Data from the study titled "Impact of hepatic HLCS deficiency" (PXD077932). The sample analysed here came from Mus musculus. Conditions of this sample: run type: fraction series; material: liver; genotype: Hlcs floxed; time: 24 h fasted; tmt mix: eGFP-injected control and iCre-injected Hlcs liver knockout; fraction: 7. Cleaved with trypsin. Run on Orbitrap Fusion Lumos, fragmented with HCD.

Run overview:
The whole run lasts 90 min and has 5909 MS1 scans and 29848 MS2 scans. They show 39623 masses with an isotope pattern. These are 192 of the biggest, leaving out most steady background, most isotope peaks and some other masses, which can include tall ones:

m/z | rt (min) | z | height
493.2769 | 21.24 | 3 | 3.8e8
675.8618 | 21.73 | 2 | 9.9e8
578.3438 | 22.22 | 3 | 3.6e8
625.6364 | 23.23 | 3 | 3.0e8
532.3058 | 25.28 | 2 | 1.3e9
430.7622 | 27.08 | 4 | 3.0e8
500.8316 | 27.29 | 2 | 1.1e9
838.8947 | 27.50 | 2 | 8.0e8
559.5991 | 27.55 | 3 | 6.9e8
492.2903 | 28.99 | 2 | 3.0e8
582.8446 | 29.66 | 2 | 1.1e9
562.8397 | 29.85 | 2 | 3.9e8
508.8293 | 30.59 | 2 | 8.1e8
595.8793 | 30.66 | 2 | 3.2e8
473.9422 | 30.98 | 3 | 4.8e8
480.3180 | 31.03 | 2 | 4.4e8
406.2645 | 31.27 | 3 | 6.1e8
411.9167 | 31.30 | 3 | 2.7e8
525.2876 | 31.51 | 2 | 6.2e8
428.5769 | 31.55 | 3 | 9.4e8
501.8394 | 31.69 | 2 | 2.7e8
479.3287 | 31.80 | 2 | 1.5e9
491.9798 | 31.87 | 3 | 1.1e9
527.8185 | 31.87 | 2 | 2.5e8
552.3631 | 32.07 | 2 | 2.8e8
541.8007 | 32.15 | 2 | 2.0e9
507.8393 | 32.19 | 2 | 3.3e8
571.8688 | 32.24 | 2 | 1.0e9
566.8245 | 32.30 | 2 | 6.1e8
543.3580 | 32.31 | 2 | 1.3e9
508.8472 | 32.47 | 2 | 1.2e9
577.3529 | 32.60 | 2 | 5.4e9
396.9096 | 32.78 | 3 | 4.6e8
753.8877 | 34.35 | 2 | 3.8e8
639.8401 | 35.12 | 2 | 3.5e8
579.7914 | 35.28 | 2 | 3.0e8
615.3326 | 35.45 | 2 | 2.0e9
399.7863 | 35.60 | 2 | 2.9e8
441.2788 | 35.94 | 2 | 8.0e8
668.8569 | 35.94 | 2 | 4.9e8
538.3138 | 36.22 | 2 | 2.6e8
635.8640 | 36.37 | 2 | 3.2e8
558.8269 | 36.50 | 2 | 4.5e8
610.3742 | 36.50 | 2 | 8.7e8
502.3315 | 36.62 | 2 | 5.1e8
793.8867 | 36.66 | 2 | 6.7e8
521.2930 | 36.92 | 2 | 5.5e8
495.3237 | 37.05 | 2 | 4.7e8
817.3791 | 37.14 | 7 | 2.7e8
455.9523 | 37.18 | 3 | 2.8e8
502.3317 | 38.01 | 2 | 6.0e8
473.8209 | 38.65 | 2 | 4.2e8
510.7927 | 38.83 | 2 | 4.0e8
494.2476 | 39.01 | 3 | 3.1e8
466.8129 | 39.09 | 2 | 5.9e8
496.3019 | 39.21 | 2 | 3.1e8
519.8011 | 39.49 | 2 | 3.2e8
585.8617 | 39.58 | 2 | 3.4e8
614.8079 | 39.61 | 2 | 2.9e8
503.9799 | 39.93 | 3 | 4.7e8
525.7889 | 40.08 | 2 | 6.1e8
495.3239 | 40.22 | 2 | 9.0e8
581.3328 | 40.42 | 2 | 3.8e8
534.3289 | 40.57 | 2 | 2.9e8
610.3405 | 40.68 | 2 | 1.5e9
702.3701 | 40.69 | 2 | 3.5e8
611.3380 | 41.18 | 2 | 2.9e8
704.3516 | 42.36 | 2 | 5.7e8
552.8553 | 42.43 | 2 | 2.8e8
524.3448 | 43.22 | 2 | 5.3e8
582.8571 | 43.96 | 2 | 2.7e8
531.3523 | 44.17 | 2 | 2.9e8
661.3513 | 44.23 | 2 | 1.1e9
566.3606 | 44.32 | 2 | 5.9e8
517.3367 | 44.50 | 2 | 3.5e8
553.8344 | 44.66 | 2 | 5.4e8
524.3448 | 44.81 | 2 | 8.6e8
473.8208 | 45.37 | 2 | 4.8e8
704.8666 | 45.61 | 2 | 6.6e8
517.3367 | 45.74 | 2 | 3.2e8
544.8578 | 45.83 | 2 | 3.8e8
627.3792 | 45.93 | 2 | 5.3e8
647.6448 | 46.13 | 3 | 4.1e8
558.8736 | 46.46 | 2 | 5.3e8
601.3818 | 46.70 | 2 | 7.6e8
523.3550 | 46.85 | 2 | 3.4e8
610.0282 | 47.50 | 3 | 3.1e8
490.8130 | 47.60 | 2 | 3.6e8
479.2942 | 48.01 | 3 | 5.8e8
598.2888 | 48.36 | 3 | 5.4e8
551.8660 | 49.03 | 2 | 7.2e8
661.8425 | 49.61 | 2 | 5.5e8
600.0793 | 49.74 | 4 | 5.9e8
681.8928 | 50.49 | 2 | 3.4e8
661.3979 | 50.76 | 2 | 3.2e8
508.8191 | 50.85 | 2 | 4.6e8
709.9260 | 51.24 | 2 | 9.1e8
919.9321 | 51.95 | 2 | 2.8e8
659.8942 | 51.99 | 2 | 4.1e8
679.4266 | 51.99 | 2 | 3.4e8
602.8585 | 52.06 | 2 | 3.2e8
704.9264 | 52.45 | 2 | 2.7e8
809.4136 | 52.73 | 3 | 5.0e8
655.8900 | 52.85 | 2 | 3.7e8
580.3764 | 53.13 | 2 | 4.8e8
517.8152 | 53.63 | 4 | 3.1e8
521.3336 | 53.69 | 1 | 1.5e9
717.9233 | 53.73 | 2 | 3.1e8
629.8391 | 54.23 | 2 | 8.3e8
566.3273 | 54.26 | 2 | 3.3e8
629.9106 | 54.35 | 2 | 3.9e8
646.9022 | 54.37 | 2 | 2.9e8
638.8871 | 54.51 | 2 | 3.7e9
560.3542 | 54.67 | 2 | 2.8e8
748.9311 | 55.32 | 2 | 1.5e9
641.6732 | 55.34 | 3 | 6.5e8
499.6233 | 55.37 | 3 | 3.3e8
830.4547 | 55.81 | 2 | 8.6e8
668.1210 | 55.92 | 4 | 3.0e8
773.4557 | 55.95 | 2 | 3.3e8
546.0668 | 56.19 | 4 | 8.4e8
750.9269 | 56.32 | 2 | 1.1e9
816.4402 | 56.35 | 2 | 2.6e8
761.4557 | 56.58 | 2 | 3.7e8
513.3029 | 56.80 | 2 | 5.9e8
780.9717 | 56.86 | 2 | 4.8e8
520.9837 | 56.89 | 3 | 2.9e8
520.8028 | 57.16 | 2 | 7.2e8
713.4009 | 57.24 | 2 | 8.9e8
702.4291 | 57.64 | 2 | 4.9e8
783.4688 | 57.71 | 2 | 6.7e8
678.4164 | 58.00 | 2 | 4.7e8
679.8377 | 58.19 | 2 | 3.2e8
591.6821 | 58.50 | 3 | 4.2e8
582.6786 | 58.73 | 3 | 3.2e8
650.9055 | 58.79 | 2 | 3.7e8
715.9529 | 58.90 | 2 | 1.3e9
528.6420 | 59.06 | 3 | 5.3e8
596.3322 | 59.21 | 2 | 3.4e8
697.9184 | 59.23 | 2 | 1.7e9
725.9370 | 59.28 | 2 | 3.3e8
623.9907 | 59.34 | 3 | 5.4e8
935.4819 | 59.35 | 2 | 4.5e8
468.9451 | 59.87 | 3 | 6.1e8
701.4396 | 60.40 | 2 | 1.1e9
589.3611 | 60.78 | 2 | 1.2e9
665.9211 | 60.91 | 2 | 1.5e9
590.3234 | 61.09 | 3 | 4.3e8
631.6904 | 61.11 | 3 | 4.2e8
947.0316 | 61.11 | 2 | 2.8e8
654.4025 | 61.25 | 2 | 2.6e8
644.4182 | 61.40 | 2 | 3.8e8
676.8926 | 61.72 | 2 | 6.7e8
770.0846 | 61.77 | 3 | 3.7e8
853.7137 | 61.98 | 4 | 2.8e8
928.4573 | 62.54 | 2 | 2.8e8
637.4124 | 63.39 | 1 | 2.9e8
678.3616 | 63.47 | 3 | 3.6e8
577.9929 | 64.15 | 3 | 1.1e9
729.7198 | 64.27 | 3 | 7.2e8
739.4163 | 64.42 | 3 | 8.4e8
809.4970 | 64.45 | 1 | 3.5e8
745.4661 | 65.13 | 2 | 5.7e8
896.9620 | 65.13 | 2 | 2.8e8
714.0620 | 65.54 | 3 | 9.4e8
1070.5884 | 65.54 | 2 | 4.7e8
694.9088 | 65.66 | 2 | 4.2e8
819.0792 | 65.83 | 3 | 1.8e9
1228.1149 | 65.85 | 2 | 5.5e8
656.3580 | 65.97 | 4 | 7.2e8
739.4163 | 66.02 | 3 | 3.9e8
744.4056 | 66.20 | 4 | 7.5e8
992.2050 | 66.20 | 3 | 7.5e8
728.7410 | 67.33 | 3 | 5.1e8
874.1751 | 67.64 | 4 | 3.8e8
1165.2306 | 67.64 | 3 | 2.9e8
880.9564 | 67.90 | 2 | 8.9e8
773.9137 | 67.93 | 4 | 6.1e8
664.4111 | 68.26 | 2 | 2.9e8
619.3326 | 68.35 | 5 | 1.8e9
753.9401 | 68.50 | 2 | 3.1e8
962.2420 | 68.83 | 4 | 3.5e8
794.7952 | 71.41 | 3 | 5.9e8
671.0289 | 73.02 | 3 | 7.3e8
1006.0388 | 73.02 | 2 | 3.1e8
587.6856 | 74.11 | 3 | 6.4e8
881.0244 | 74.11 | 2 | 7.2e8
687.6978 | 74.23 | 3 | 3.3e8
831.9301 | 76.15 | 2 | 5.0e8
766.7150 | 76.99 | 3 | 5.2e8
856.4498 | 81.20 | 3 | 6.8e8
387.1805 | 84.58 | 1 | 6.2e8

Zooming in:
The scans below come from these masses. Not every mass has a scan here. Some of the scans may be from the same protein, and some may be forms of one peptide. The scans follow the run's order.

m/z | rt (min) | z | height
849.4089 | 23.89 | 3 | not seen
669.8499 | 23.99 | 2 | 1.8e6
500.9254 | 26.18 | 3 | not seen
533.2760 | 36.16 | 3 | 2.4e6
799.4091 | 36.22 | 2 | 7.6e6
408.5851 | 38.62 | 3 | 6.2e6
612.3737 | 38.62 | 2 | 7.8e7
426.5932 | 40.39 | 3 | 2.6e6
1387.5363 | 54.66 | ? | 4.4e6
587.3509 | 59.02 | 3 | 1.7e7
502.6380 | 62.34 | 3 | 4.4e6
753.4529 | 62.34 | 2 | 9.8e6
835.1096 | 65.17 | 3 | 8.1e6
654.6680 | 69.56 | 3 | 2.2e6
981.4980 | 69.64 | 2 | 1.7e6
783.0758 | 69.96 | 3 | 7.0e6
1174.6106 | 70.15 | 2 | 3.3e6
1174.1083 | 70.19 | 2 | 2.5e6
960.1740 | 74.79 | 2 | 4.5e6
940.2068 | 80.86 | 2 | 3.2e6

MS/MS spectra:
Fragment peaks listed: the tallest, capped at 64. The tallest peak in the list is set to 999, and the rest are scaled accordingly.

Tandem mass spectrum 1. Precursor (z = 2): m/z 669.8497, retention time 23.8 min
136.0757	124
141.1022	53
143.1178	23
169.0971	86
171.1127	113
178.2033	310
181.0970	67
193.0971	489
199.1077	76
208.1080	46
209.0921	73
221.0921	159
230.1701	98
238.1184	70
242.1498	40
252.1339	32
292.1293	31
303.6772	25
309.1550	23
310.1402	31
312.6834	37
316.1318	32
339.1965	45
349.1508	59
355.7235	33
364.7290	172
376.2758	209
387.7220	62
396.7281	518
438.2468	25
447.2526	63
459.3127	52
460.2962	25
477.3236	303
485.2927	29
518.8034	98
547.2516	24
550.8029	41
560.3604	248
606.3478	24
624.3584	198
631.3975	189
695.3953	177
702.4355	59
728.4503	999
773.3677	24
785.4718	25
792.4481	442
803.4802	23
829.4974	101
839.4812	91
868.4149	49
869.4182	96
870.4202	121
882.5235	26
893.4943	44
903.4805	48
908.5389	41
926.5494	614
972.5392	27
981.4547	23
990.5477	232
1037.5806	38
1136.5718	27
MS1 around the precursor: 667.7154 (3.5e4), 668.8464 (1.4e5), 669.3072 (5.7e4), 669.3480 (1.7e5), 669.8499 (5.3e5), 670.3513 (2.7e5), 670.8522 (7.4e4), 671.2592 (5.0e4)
Call: GYQPTPAM[Oxidation]TK[TMT6plex] [high]
Fragment ions: 136.0757 imm Y | 141.1022 int. PA-CO | 169.0971 int. PA | 171.1127 int. PT-CO | 181.0970 int. PT-H2O | 193.0971 a(2) | 199.1077 int. PT | 221.0921 b(2) | 230.1701 tag ion | 292.1293 int. YQ | 316.1318 int. PAM[Oxidation] | 349.1508 b(3) | 364.7290 y(5)-CH4SO++ | 376.2758 y(1) | 387.7220 y(5)-H2O++ | 396.7281 y(5)++ | 438.2468 y(6)-H2O++ | 447.2526 y(6)++ | 459.3127 y(2)-H2O | 460.2962 y(2)-NH3 | 477.3236 y(2) | 547.2516 b(5) | 550.8029 y(8)-H2O++ | 560.3604 y(3)-CH4SO | 606.3478 y(3)-H2O | 624.3584 y(3) | 631.3975 y(4)-CH4SO | 695.3953 y(4) | 728.4503 y(5)-CH4SO | 792.4481 y(5) | 829.4974 y(6)-CH4SO | 893.4943 y(6) | 926.5494 y(7)-CH4SO | 972.5392 y(7)-H2O | 990.5477 y(7)

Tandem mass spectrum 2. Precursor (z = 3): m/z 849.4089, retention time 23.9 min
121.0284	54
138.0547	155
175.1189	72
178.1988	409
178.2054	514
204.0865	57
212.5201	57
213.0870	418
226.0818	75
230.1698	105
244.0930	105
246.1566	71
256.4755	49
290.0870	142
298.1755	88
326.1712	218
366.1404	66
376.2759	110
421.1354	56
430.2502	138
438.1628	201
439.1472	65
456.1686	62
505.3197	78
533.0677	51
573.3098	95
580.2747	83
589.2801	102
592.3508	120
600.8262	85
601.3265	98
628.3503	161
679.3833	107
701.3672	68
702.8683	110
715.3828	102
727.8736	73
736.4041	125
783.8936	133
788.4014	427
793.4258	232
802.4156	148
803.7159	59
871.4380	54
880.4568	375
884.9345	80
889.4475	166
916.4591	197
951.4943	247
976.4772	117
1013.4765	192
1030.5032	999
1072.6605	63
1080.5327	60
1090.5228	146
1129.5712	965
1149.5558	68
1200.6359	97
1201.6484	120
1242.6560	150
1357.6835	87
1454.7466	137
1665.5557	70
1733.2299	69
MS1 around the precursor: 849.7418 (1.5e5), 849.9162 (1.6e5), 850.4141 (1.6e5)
Call: [TMT6plex]-EAPTSSSSNSTSTEASGGSSEK[TMT6plex] [high]
Fragment ions: 230.1698 tag ion | 376.2759 y(1) | 430.2502 b(2) | 505.3197 y(2) | 592.3508 y(3) | 628.3503 b(4) | 679.3833 y(4) | 715.3828 b(5) | 736.4041 y(5) | 793.4258 y(6) | 802.4156 b(6) | 871.4380 b(7)-H2O | 880.4568 y(7) | 889.4475 b(7) | 951.4943 y(8) | 976.4772 b(8) | 1080.5327 y(9) | 1090.5228 b(9)

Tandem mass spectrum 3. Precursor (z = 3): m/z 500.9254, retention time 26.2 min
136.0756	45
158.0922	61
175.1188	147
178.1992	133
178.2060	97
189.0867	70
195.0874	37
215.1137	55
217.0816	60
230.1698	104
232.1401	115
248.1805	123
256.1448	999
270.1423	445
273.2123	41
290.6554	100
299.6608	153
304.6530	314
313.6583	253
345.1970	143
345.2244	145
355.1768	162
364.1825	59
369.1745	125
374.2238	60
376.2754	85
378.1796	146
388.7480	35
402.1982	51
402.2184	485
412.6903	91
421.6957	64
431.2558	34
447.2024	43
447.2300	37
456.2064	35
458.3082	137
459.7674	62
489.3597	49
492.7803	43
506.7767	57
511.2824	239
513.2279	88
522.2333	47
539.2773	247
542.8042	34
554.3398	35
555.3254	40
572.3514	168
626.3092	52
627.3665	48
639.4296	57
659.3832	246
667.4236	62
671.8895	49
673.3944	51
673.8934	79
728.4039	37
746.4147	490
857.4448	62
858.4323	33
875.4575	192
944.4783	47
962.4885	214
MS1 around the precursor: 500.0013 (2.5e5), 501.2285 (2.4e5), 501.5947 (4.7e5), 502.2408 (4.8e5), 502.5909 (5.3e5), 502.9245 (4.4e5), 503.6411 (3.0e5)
Call: [TMT6plex]-DGHSESSNLIGR [high]
Fragment ions: 158.0922 y(1)-NH3 | 175.1188 y(1) | 189.0867 int. SE-CO | 195.0874 int. GH | 215.1137 y(2)-NH3 | 217.0816 int. SE | 230.1698 tag ion | 232.1401 y(2) | 270.1423 b(3)++ | 304.6530 b(4)-H2O++ | 313.6583 b(4)++ | 345.1970 b(1) | 345.2244 y(3) | 369.1745 b(5)-H2O++ | 374.2238 a(2) | 378.1796 b(5)++ | 402.1982 int. SSNL | 402.2184 b(2) | 412.6903 b(6)-H2O++ | 421.6957 b(6)++ | 456.2064 b(7)-H2O++ | 458.3082 y(4) | 511.2824 a(3) | 513.2279 b(8)-H2O++ | 522.2333 b(8)++ | 539.2773 b(3) | 555.3254 y(5)-NH3 | 572.3514 y(5) | 626.3092 b(4) | 659.3832 y(6) | 728.4039 y(7)-H2O | 746.4147 y(7) | 857.4448 y(8)-H2O | 858.4323 y(8)-NH3 | 875.4575 y(8) | 944.4783 y(9)-H2O | 962.4885 y(9)

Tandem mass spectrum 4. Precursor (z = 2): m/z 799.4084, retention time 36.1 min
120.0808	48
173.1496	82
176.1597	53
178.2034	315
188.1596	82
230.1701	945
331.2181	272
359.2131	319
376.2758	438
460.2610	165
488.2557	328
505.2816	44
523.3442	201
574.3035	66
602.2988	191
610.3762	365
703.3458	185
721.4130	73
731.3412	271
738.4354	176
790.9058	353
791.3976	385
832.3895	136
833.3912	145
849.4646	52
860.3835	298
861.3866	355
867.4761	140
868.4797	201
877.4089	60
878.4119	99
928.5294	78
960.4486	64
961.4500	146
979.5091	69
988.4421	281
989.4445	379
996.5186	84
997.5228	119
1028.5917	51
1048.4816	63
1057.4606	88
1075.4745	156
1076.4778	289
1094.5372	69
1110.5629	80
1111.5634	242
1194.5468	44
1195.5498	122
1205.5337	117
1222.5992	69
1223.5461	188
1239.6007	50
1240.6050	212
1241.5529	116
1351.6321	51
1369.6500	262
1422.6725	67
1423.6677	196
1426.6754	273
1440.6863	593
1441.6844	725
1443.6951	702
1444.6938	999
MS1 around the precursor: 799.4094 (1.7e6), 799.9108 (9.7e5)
Call: [TMT6plex]-EENEEQSFK[TMT6plex] [high]
Fragment ions: 120.0808 imm F | 230.1701 tag ion | 331.2181 a(1) | 359.2131 b(1) | 376.2758 y(1) | 460.2610 a(2) | 488.2557 b(2) | 523.3442 y(2) | 574.3035 a(3) | 602.2988 b(3) | 610.3762 y(3) | 703.3458 a(4) | 721.4130 y(4)-NH3 | 731.3412 b(4) | 738.4354 y(4) | 832.3895 a(5) | 833.3912 a(5) isotope | 849.4646 y(5)-H2O | 860.3835 b(5) | 867.4761 y(5) | 960.4486 a(6) | 988.4421 b(6) | 996.5186 y(6) | 1057.4606 b(7)-H2O | 1075.4745 b(7) | 1110.5629 y(7) | 1239.6007 y(8)

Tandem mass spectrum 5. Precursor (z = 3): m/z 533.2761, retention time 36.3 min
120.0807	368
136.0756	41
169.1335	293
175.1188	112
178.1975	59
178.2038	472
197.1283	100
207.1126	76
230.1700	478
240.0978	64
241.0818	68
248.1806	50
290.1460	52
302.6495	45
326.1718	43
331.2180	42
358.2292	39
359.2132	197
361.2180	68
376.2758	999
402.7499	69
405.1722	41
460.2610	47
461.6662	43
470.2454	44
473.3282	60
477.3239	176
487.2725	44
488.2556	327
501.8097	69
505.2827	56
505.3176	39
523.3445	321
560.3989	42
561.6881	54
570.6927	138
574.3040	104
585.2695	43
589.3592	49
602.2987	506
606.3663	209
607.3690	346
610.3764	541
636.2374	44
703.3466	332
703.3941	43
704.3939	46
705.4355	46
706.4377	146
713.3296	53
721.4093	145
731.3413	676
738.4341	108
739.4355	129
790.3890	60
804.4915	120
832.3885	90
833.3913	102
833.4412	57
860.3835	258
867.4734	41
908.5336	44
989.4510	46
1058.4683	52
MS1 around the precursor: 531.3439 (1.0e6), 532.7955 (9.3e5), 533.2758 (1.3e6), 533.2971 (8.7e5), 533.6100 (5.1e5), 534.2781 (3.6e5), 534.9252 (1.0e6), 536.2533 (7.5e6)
The same neutral mass as scan 4, at another charge and at about the same time. The peaks in common include scan 4's b(3), b(4), b(5), y(1), y(2), y(3), y(4) and y(5).
Call: [TMT6plex]-EENEEQSFK[TMT6plex] [high]
Fragment ions: 120.0807 imm F | 230.1700 tag ion | 331.2180 a(1) | 359.2132 b(1) | 376.2758 y(1) | 460.2610 a(2) | 470.2454 b(2)-H2O | 488.2556 b(2) | 523.3445 y(2) | 574.3040 a(3) | 585.2695 b(3)-NH3 | 602.2987 b(3) | 610.3764 y(3) | 703.3466 a(4) | 713.3296 b(4)-H2O | 721.4093 y(4)-NH3 | 731.3413 b(4) | 738.4341 y(4) | 832.3885 a(5) | 860.3835 b(5) | 867.4734 y(5)

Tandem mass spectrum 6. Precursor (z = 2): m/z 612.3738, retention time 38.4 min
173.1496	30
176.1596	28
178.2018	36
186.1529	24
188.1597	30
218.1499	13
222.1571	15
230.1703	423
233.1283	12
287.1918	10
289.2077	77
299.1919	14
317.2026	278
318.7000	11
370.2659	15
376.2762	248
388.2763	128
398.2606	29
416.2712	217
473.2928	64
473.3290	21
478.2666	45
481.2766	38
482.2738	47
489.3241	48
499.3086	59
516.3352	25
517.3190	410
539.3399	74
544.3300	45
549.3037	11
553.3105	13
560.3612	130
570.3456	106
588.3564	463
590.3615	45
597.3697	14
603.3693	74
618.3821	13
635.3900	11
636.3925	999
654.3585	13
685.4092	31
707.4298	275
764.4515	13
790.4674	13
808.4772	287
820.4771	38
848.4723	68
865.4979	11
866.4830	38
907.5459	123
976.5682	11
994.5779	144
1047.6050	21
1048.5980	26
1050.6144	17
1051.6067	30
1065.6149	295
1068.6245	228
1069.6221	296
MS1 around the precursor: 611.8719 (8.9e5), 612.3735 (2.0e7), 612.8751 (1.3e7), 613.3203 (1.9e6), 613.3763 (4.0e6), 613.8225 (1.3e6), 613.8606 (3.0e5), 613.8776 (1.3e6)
Call: [TMT6plex]-SVTAPYK[TMT6plex] [high]
Fragment ions: 230.1703 tag ion | 289.2077 a(1) | 317.2026 b(1) | 376.2762 y(1) | 388.2763 a(2) | 398.2606 b(2)-H2O | 416.2712 b(2) | 489.3241 a(3) | 499.3086 b(3)-H2O | 517.3190 b(3) | 539.3399 y(2) | 560.3612 a(4) | 570.3456 b(4)-H2O | 588.3564 b(4) | 603.3693 parent-H2O++ | 618.3821 y(3)-H2O | 636.3925 y(3) | 685.4092 b(5) | 707.4298 y(4) | 790.4674 y(5)-H2O | 808.4772 y(5) | 820.4771 a(6) | 848.4723 b(6) | 907.5459 y(6)

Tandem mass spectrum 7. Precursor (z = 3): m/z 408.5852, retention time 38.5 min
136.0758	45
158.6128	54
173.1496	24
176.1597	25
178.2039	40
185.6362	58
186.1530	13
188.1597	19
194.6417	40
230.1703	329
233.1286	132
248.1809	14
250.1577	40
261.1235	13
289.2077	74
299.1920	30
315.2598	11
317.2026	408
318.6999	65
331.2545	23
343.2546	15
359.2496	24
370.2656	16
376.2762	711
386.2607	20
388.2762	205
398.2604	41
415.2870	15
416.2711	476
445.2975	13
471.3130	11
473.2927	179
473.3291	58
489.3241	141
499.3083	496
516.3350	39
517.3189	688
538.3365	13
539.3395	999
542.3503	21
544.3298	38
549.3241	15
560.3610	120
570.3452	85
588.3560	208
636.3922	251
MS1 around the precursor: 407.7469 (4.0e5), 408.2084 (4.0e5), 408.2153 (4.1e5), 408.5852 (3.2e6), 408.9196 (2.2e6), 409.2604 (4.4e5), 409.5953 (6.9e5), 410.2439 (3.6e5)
The same neutral mass as scan 6, in a different charge state and at about the same time. The peaks in common include that scan's b(1), b(2), b(3), b(4), y(1), y(2) and y(3).
Call: [TMT6plex]-SVTAPYK[TMT6plex] [high]
Fragment ions: 136.0758 imm Y | 230.1703 tag ion | 233.1286 int. PY-CO | 261.1235 int. PY | 289.2077 a(1) | 317.2026 b(1) | 318.6999 y(3)++ | 359.2496 y(1)-NH3 | 376.2762 y(1) | 388.2762 a(2) | 398.2604 b(2)-H2O | 416.2711 b(2) | 489.3241 a(3) | 499.3083 b(3)-H2O | 517.3189 b(3) | 539.3395 y(2) | 560.3610 a(4) | 570.3452 b(4)-H2O | 588.3560 b(4) | 636.3922 y(3)

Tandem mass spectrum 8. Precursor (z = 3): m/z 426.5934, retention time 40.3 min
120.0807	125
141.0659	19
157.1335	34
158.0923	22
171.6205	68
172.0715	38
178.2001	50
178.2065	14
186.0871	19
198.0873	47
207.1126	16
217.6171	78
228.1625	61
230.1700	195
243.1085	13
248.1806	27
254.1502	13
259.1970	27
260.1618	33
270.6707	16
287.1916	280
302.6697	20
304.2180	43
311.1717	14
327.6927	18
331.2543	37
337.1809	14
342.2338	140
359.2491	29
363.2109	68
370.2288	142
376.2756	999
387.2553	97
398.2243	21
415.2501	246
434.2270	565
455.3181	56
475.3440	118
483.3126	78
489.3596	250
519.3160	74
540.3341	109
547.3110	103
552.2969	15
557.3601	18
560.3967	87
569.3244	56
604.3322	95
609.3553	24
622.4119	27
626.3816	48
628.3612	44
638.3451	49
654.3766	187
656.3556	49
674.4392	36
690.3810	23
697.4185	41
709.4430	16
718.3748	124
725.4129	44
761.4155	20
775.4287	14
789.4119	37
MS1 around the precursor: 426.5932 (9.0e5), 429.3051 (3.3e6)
Call: [TMT6plex]-GM[Oxidation]LGNAIK[TMT6plex] [high]
Fragment ions: 158.0923 int. NA-CO | 172.0715 int. GN | 186.0871 int. NA | 230.1700 tag ion | 243.1085 int. GNA | 259.1970 a(1) | 287.1916 b(1) | 359.2491 y(1)-NH3 | 370.2288 b(2)-CH4SO | 376.2756 y(1) | 434.2270 b(2) | 483.3126 b(3)-CH4SO | 489.3596 y(2) | 519.3160 a(3) | 540.3341 b(4)-CH4SO | 547.3110 b(3) | 560.3967 y(3) | 604.3322 b(4) | 654.3766 b(5)-CH4SO | 674.4392 y(4) | 690.3810 a(5) | 718.3748 b(5) | 725.4129 b(6)-CH4SO | 761.4155 a(6) | 789.4119 b(6)

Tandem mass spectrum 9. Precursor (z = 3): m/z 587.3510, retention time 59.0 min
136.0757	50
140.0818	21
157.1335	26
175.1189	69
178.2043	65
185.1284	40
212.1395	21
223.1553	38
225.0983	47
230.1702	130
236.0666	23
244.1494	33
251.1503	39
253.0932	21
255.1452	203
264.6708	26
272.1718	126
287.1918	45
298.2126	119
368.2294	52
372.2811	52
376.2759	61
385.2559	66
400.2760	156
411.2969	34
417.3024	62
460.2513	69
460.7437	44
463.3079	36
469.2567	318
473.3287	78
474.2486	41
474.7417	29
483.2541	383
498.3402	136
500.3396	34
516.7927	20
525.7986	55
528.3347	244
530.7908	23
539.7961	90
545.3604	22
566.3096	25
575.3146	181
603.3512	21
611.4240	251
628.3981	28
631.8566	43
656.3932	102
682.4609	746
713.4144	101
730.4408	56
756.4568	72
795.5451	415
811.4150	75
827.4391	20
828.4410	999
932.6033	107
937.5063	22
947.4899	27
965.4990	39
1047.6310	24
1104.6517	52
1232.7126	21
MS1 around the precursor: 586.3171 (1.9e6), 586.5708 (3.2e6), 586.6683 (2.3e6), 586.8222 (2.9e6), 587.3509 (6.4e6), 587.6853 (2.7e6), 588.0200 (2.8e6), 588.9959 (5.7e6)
Call: [TMT6plex]-GLQQGDHLALILPR [high]
Fragment ions: 157.1335 int. LA-CO | 175.1189 y(1) | 185.1284 int. LA | 223.1553 int. HL-CO | 225.0983 int. DH-CO | 230.1702 tag ion | 251.1503 int. HL | 253.0932 int. DH | 255.1452 y(2)-NH3 | 272.1718 y(2) | 287.1918 b(1) | 298.2126 int. LAL | 368.2294 y(3)-NH3 | 372.2811 a(2) | 385.2559 y(3) | 400.2760 b(2) | 411.2969 int. LALI | 474.2486 b(7)-H2O++ | 474.7417 b(7)-NH3++ | 483.2541 b(7)++ | 498.3402 y(4) | 500.3396 a(3) | 528.3347 b(3) | 530.7908 b(8)-H2O++ | 539.7961 b(8)++ | 566.3096 b(9)-H2O++ | 575.3146 b(9)++ | 611.4240 y(5) | 628.3981 a(4) | 631.8566 b(10)++ | 656.3932 b(4) | 682.4609 y(6) | 713.4144 b(5) | 795.5451 y(7) | 811.4150 b(6)-NH3 | 828.4410 b(6) | 932.6033 y(8) | 937.5063 a(7) | 947.4899 b(7)-H2O | 965.4990 b(7) | 1047.6310 y(9) | 1104.6517 y(10) | 1232.7126 y(11)

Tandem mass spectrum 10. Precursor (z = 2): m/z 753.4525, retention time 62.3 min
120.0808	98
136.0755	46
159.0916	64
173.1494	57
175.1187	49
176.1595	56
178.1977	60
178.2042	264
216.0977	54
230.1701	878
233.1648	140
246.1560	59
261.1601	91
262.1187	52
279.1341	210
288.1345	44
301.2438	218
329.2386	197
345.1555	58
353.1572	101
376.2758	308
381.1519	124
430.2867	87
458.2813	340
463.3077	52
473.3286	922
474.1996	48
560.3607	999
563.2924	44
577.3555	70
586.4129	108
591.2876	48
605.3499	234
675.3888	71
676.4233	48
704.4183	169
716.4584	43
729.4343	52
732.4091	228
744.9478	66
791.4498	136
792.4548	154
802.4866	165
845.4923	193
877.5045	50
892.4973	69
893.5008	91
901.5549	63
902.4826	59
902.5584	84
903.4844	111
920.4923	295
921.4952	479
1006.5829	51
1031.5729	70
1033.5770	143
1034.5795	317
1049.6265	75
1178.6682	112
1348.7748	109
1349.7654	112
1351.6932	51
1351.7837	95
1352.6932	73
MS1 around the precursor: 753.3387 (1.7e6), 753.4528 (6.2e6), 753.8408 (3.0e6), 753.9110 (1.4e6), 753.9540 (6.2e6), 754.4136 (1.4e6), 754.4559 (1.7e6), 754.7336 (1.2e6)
Call: [TMT6plex]-VEFVSELPK[TMT6plex] [high]
Fragment ions: 120.0808 imm F | 230.1701 tag ion | 301.2438 a(1) | 329.2386 b(1) | 376.2758 y(1) | 430.2867 a(2) | 458.2813 b(2) | 473.3286 y(2) | 577.3555 a(3) | 586.4129 y(3) | 605.3499 b(3) | 676.4233 a(4) | 704.4183 b(4) | 791.4498 b(5) | 802.4866 y(5) | 892.4973 a(6) | 901.5549 y(6) | 902.4826 b(6)-H2O | 920.4923 b(6) | 1033.5770 b(7)

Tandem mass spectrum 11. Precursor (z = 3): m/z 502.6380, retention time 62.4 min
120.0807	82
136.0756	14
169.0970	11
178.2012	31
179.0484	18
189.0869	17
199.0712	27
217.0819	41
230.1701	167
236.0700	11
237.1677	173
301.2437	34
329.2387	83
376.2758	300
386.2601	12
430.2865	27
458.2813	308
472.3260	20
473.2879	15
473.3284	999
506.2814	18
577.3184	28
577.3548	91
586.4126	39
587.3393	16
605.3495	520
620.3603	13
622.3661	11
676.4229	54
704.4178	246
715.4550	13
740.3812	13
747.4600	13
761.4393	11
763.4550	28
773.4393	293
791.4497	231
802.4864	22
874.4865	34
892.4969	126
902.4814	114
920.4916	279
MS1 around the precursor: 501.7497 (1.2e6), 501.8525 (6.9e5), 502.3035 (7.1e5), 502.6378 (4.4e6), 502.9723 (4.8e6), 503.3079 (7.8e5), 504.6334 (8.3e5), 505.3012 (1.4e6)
The same neutral mass as scan 10, at another charge and at about the same time. Recurring here: that scan's b(3), b(4), b(5), b(6), y(1), y(2), y(3) and y(5).
Call: [TMT6plex]-VEFVSELPK[TMT6plex] [high]
Fragment ions: 120.0807 imm F | 189.0869 int. SE-CO | 199.0712 int. SE-H2O | 217.0819 int. SE | 230.1701 tag ion | 237.1677 y(2)++ | 301.2437 a(1) | 329.2387 b(1) | 376.2758 y(1) | 430.2865 a(2) | 458.2813 b(2) | 473.3284 y(2) | 577.3548 a(3) | 586.4126 y(3) | 587.3393 b(3)-H2O | 605.3495 b(3) | 676.4229 a(4) | 704.4178 b(4) | 715.4550 y(4) | 763.4550 a(5) | 773.4393 b(5)-H2O | 791.4497 b(5) | 802.4864 y(5) | 892.4969 a(6) | 902.4814 b(6)-H2O | 920.4916 b(6)

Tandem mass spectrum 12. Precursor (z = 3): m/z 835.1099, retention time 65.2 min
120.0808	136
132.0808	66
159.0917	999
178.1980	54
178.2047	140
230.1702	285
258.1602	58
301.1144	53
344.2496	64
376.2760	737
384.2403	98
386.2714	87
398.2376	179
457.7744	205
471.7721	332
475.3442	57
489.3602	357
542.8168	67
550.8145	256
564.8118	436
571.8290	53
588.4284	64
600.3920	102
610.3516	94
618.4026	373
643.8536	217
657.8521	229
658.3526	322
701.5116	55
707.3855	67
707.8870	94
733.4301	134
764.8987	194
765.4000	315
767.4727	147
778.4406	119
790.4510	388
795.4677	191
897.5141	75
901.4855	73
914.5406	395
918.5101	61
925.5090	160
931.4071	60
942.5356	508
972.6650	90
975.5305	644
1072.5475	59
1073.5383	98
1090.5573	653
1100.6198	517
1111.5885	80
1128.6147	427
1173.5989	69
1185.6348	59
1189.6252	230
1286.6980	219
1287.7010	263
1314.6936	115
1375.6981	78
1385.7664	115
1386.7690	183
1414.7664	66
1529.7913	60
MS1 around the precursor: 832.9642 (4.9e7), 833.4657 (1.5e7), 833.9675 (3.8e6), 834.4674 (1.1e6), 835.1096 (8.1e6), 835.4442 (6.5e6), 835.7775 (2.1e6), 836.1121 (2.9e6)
Call: [TMT6plex]-RGPSPAFWWVN[Deamidated]GQGDEIK[TMT6plex] [high]
Fragment ions: 120.0808 imm F | 159.0917 imm W | 230.1702 tag ion | 301.1144 int. N[Deamidated]GQ | 376.2760 y(1) | 386.2714 b(1) | 398.2376 b(6)++ | 471.7721 b(7)++ | 489.3602 y(2) | 564.8118 b(8)++ | 600.3920 y(3)-H2O | 610.3516 b(4)-NH3 | 618.4026 y(3) | 657.8521 b(9)++ | 658.3526 b(9)++ isotope | 707.3855 b(10)++ | 707.8870 b(10)++ isotope | 733.4301 y(4) | 764.8987 b(11)++ | 765.4000 b(11)++ isotope | 767.4727 a(6) | 778.4406 b(6)-NH3 | 790.4510 y(5) | 795.4677 b(6) | 901.4855 y(6)-NH3 | 914.5406 a(7) | 918.5101 y(6) | 925.5090 b(7)-NH3 | 942.5356 b(7) | 975.5305 y(7) | 1072.5475 y(8)-H2O | 1073.5383 y(8)-NH3 | 1090.5573 y(8) | 1100.6198 a(8) | 1111.5885 b(8)-NH3 | 1128.6147 b(8) | 1189.6252 y(9) | 1286.6980 a(9) | 1287.7010 a(9) isotope | 1314.6936 b(9) | 1375.6981 y(10)

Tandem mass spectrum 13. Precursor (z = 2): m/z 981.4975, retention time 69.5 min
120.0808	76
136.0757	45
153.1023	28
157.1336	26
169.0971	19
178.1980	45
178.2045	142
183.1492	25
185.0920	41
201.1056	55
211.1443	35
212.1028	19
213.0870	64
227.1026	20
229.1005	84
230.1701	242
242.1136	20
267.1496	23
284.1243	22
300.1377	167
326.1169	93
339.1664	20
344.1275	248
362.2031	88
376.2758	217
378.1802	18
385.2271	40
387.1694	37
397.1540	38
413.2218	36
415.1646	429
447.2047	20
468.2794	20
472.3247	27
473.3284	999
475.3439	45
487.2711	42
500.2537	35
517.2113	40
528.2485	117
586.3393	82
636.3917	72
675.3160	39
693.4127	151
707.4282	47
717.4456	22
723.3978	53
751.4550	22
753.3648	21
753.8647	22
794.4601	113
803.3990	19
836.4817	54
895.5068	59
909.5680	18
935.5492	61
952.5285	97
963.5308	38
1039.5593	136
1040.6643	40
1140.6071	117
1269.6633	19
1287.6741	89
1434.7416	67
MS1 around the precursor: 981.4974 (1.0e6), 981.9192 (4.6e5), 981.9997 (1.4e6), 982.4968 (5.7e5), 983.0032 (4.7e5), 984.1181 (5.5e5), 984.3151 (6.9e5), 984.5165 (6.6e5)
Call: DPMAIFFTSGTTGYPK[TMT6plex] [high]
Fragment ions: 120.0808 imm F | 136.0757 imm Y | 185.0920 a(2) | 201.1056 int. PM-CO | 213.0870 b(2) | 229.1005 int. PM | 230.1701 tag ion | 300.1377 int. PMA | 326.1169 b(3)-H2O | 344.1275 b(3) | 376.2758 y(1) | 387.1694 a(4) | 397.1540 b(4)-H2O | 413.2218 int. PMAI | 415.1646 b(4) | 473.3284 y(2) | 500.2537 a(5) | 528.2485 b(5) | 636.3917 y(3) | 675.3160 b(6) | 693.4127 y(4) | 794.4601 y(5) | 895.5068 y(6) | 952.5285 y(7) | 1039.5593 y(8) | 1140.6071 y(9) | 1269.6633 y(10)-H2O | 1287.6741 y(10) | 1434.7416 y(11)

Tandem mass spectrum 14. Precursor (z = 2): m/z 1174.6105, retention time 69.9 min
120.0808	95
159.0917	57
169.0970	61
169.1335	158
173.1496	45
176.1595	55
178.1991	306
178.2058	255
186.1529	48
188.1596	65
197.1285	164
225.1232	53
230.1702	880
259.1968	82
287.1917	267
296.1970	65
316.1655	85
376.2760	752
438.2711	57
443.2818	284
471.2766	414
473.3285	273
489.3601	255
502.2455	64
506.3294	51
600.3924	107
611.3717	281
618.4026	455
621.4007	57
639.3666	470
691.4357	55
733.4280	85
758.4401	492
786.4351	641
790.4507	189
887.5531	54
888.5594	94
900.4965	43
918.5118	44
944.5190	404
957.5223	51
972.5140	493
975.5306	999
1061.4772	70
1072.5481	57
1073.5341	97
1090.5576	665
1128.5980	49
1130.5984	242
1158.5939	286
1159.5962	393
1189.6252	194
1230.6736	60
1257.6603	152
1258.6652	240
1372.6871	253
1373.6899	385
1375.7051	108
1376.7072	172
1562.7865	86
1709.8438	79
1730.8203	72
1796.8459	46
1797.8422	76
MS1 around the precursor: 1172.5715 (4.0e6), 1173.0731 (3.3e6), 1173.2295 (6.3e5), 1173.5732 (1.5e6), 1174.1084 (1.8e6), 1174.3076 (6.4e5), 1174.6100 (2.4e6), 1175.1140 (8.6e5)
Call: [TMT6plex]-GPSPAFWWVN[Deamidated]GQGDEIK[TMT6plex] isolated at M+1 [fairly high]
Fragment ions: 120.0808 imm F | 159.0917 imm W | 169.0970 int. PA | 230.1702 tag ion | 259.1968 a(1) | 287.1917 b(1) | 316.1655 int. PAF | 376.2760 y(1) | 443.2818 a(3) | 471.2766 b(3) | 489.3601 y(2) | 502.2455 int. PAFW | 600.3924 y(3)-H2O | 611.3717 a(5) | 618.4026 y(3) | 639.3666 b(5) | 733.4280 y(4) | 758.4401 a(6) | 786.4351 b(6) | 790.4507 y(5) | 900.4965 y(6)-H2O | 918.5118 y(6) | 944.5190 a(7) | 957.5223 y(7)-H2O | 972.5140 b(7) | 975.5306 y(7) | 1072.5481 y(8)-H2O | 1073.5341 y(8)-NH3 | 1090.5576 y(8) | 1130.5984 a(8) | 1158.5939 b(8) | 1159.5962 b(8) isotope | 1189.6252 y(9) | 1257.6603 b(9) | 1258.6652 b(9) isotope | 1372.6871 b(10) | 1373.6899 b(10) isotope | 1375.7051 y(10) | 1376.7072 y(10) isotope

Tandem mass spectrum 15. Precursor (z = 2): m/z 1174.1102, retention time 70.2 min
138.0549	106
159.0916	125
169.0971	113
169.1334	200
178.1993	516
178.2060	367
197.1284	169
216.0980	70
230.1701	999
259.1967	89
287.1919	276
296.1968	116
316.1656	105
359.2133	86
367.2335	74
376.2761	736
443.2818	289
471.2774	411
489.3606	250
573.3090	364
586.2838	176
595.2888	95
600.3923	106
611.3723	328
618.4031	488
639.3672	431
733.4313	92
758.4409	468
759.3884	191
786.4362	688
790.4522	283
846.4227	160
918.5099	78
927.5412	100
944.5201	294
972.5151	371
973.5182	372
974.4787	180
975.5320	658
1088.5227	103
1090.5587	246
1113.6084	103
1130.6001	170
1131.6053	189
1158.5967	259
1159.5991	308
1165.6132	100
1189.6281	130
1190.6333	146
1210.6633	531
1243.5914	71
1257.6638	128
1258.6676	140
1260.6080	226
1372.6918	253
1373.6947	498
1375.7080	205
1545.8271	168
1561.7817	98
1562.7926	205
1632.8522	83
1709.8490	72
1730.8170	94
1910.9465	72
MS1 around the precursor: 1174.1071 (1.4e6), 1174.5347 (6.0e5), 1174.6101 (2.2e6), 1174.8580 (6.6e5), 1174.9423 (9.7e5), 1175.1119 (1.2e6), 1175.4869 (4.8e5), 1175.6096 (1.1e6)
Relative to scan 12, the neutral mass is about 156.10 Da lighter. Shared peaks include scan 12's y(3), y(4), y(5), y(6), y(7), y(8), y(9) and y(10). Shifted by that mass: that scan's b(6) to 639.3672 (b(5) here), b(7) to 786.4362 (b(6) here), b(8) to 972.5151 (b(7) here), b(9) to 1158.5967 (b(8) here).
Call: [TMT6plex]-GPSPAFWWVN[Deamidated]GQGDEIK[TMT6plex] [high]
Fragment ions: 159.0916 imm W | 169.0971 int. PA | 230.1701 tag ion | 259.1967 a(1) | 287.1919 b(1) | 316.1656 int. PAF | 376.2761 y(1) | 443.2818 a(3) | 471.2774 b(3) | 489.3606 y(2) | 600.3923 y(3)-H2O | 611.3723 a(5) | 618.4031 y(3) | 639.3672 b(5) | 733.4313 y(4) | 758.4409 a(6) | 786.4362 b(6) | 790.4522 y(5) | 846.4227 y(12)-NH3++ | 918.5099 y(6) | 944.5201 a(7) | 972.5151 b(7) | 973.5182 b(7) isotope | 975.5320 y(7) | 1090.5587 y(8) | 1130.6001 a(8) | 1131.6053 a(8) isotope | 1158.5967 b(8) | 1159.5991 b(8) isotope | 1189.6281 y(9) | 1190.6333 y(9) isotope | 1257.6638 b(9) | 1258.6676 b(9) isotope | 1372.6918 b(10) | 1375.7080 y(10) | 1561.7817 y(11)

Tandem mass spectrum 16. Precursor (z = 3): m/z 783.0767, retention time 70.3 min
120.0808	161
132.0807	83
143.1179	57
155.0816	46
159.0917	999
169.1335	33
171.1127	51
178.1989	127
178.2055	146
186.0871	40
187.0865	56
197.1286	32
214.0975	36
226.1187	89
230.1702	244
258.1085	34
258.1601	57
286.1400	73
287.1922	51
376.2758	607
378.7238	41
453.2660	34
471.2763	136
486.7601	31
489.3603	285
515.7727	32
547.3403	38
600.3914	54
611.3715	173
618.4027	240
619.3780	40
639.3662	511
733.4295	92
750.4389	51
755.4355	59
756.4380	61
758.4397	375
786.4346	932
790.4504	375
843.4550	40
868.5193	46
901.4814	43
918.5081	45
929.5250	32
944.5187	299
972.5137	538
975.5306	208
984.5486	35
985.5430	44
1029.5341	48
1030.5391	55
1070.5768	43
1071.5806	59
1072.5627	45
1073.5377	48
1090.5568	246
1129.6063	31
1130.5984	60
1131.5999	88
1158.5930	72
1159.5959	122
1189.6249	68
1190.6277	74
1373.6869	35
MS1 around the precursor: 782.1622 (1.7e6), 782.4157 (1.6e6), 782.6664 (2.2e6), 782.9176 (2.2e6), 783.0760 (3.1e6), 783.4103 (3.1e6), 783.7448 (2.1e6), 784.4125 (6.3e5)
The same neutral mass as scan 15, in a different charge state and at about the same time. Recurring here: scan 15's y(2), y(3), y(4), y(5), y(6), y(7), y(8) and y(9).
Call: [TMT6plex]-GPSPAFWWVN[Deamidated]GQGDEIK[TMT6plex] [high]
Fragment ions: 120.0808 imm F | 159.0917 imm W | 186.0871 int. GQ | 230.1702 tag ion | 287.1922 b(1) | 376.2758 y(1) | 453.2660 b(3)-H2O | 471.2763 b(3) | 489.3603 y(2) | 600.3914 y(3)-H2O | 611.3715 a(5) | 618.4027 y(3) | 639.3662 b(5) | 733.4295 y(4) | 758.4397 a(6) | 786.4346 b(6) | 790.4504 y(5) | 901.4814 y(6)-NH3 | 918.5081 y(6) | 944.5187 a(7) | 972.5137 b(7) | 975.5306 y(7) | 1073.5377 y(8)-NH3 | 1090.5568 y(8) | 1130.5984 a(8) | 1158.5930 b(8) | 1189.6249 y(9) | 1190.6277 y(9) isotope

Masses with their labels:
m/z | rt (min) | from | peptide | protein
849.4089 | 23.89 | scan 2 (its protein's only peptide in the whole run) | [TMT6plex]-EAPTSSSSNSTSTEASGGSSEK[TMT6plex] | Zbtb11 (rests on one peptide)
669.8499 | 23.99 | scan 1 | GYQPTPAM[Oxidation]TK[TMT6plex] | Eps8l2
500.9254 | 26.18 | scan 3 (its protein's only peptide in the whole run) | [TMT6plex]-DGHSESSNLIGR | Bmp1 (rests on one peptide)
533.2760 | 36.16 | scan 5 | [TMT6plex]-EENEEQSFK[TMT6plex] | Kif13b
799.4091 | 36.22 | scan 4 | [TMT6plex]-EENEEQSFK[TMT6plex] | Kif13b
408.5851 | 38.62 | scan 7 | [TMT6plex]-SVTAPYK[TMT6plex] | Acsm1 (or a close relative)
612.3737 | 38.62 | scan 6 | [TMT6plex]-SVTAPYK[TMT6plex] | Acsm1 (or a close relative)
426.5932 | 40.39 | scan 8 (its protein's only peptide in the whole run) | [TMT6plex]-GM[Oxidation]LGNAIK[TMT6plex] | Gpx4 (rests on one peptide)
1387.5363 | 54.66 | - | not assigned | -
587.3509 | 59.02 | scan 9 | [TMT6plex]-GLQQGDHLALILPR | Acsm1
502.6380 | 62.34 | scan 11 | [TMT6plex]-VEFVSELPK[TMT6plex] | Acsm1
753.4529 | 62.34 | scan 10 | [TMT6plex]-VEFVSELPK[TMT6plex] | Acsm1
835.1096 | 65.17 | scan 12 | [TMT6plex]-RGPSPAFWWVN[Deamidated]GQGDEIK[TMT6plex] | Acsm1
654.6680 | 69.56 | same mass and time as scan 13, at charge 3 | DPMAIFFTSGTTGYPK[TMT6plex] | Acsm1
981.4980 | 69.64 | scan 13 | DPMAIFFTSGTTGYPK[TMT6plex] | Acsm1
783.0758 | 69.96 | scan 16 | [TMT6plex]-GPSPAFWWVN[Deamidated]GQGDEIK[TMT6plex] | Acsm1
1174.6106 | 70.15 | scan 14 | [TMT6plex]-GPSPAFWWVN[Deamidated]GQGDEIK[TMT6plex] isolated at M+1 | Acsm1
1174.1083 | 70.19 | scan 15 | [TMT6plex]-GPSPAFWWVN[Deamidated]GQGDEIK[TMT6plex] | Acsm1
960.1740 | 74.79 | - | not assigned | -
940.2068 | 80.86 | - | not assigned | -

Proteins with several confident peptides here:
- Scans 6, 7, 9, 10, 11, 12, 13, 14, 15 and 16: 6 peptides of Acyl-coenzyme A synthetase ACSM1, mitochondrial (Acsm1, Q91VA0). These scans cover residues 64-81, 103-116, 215-230, 535-541 and 546-554 of its 573 residues. 1 of the peptides could also come from a close relative.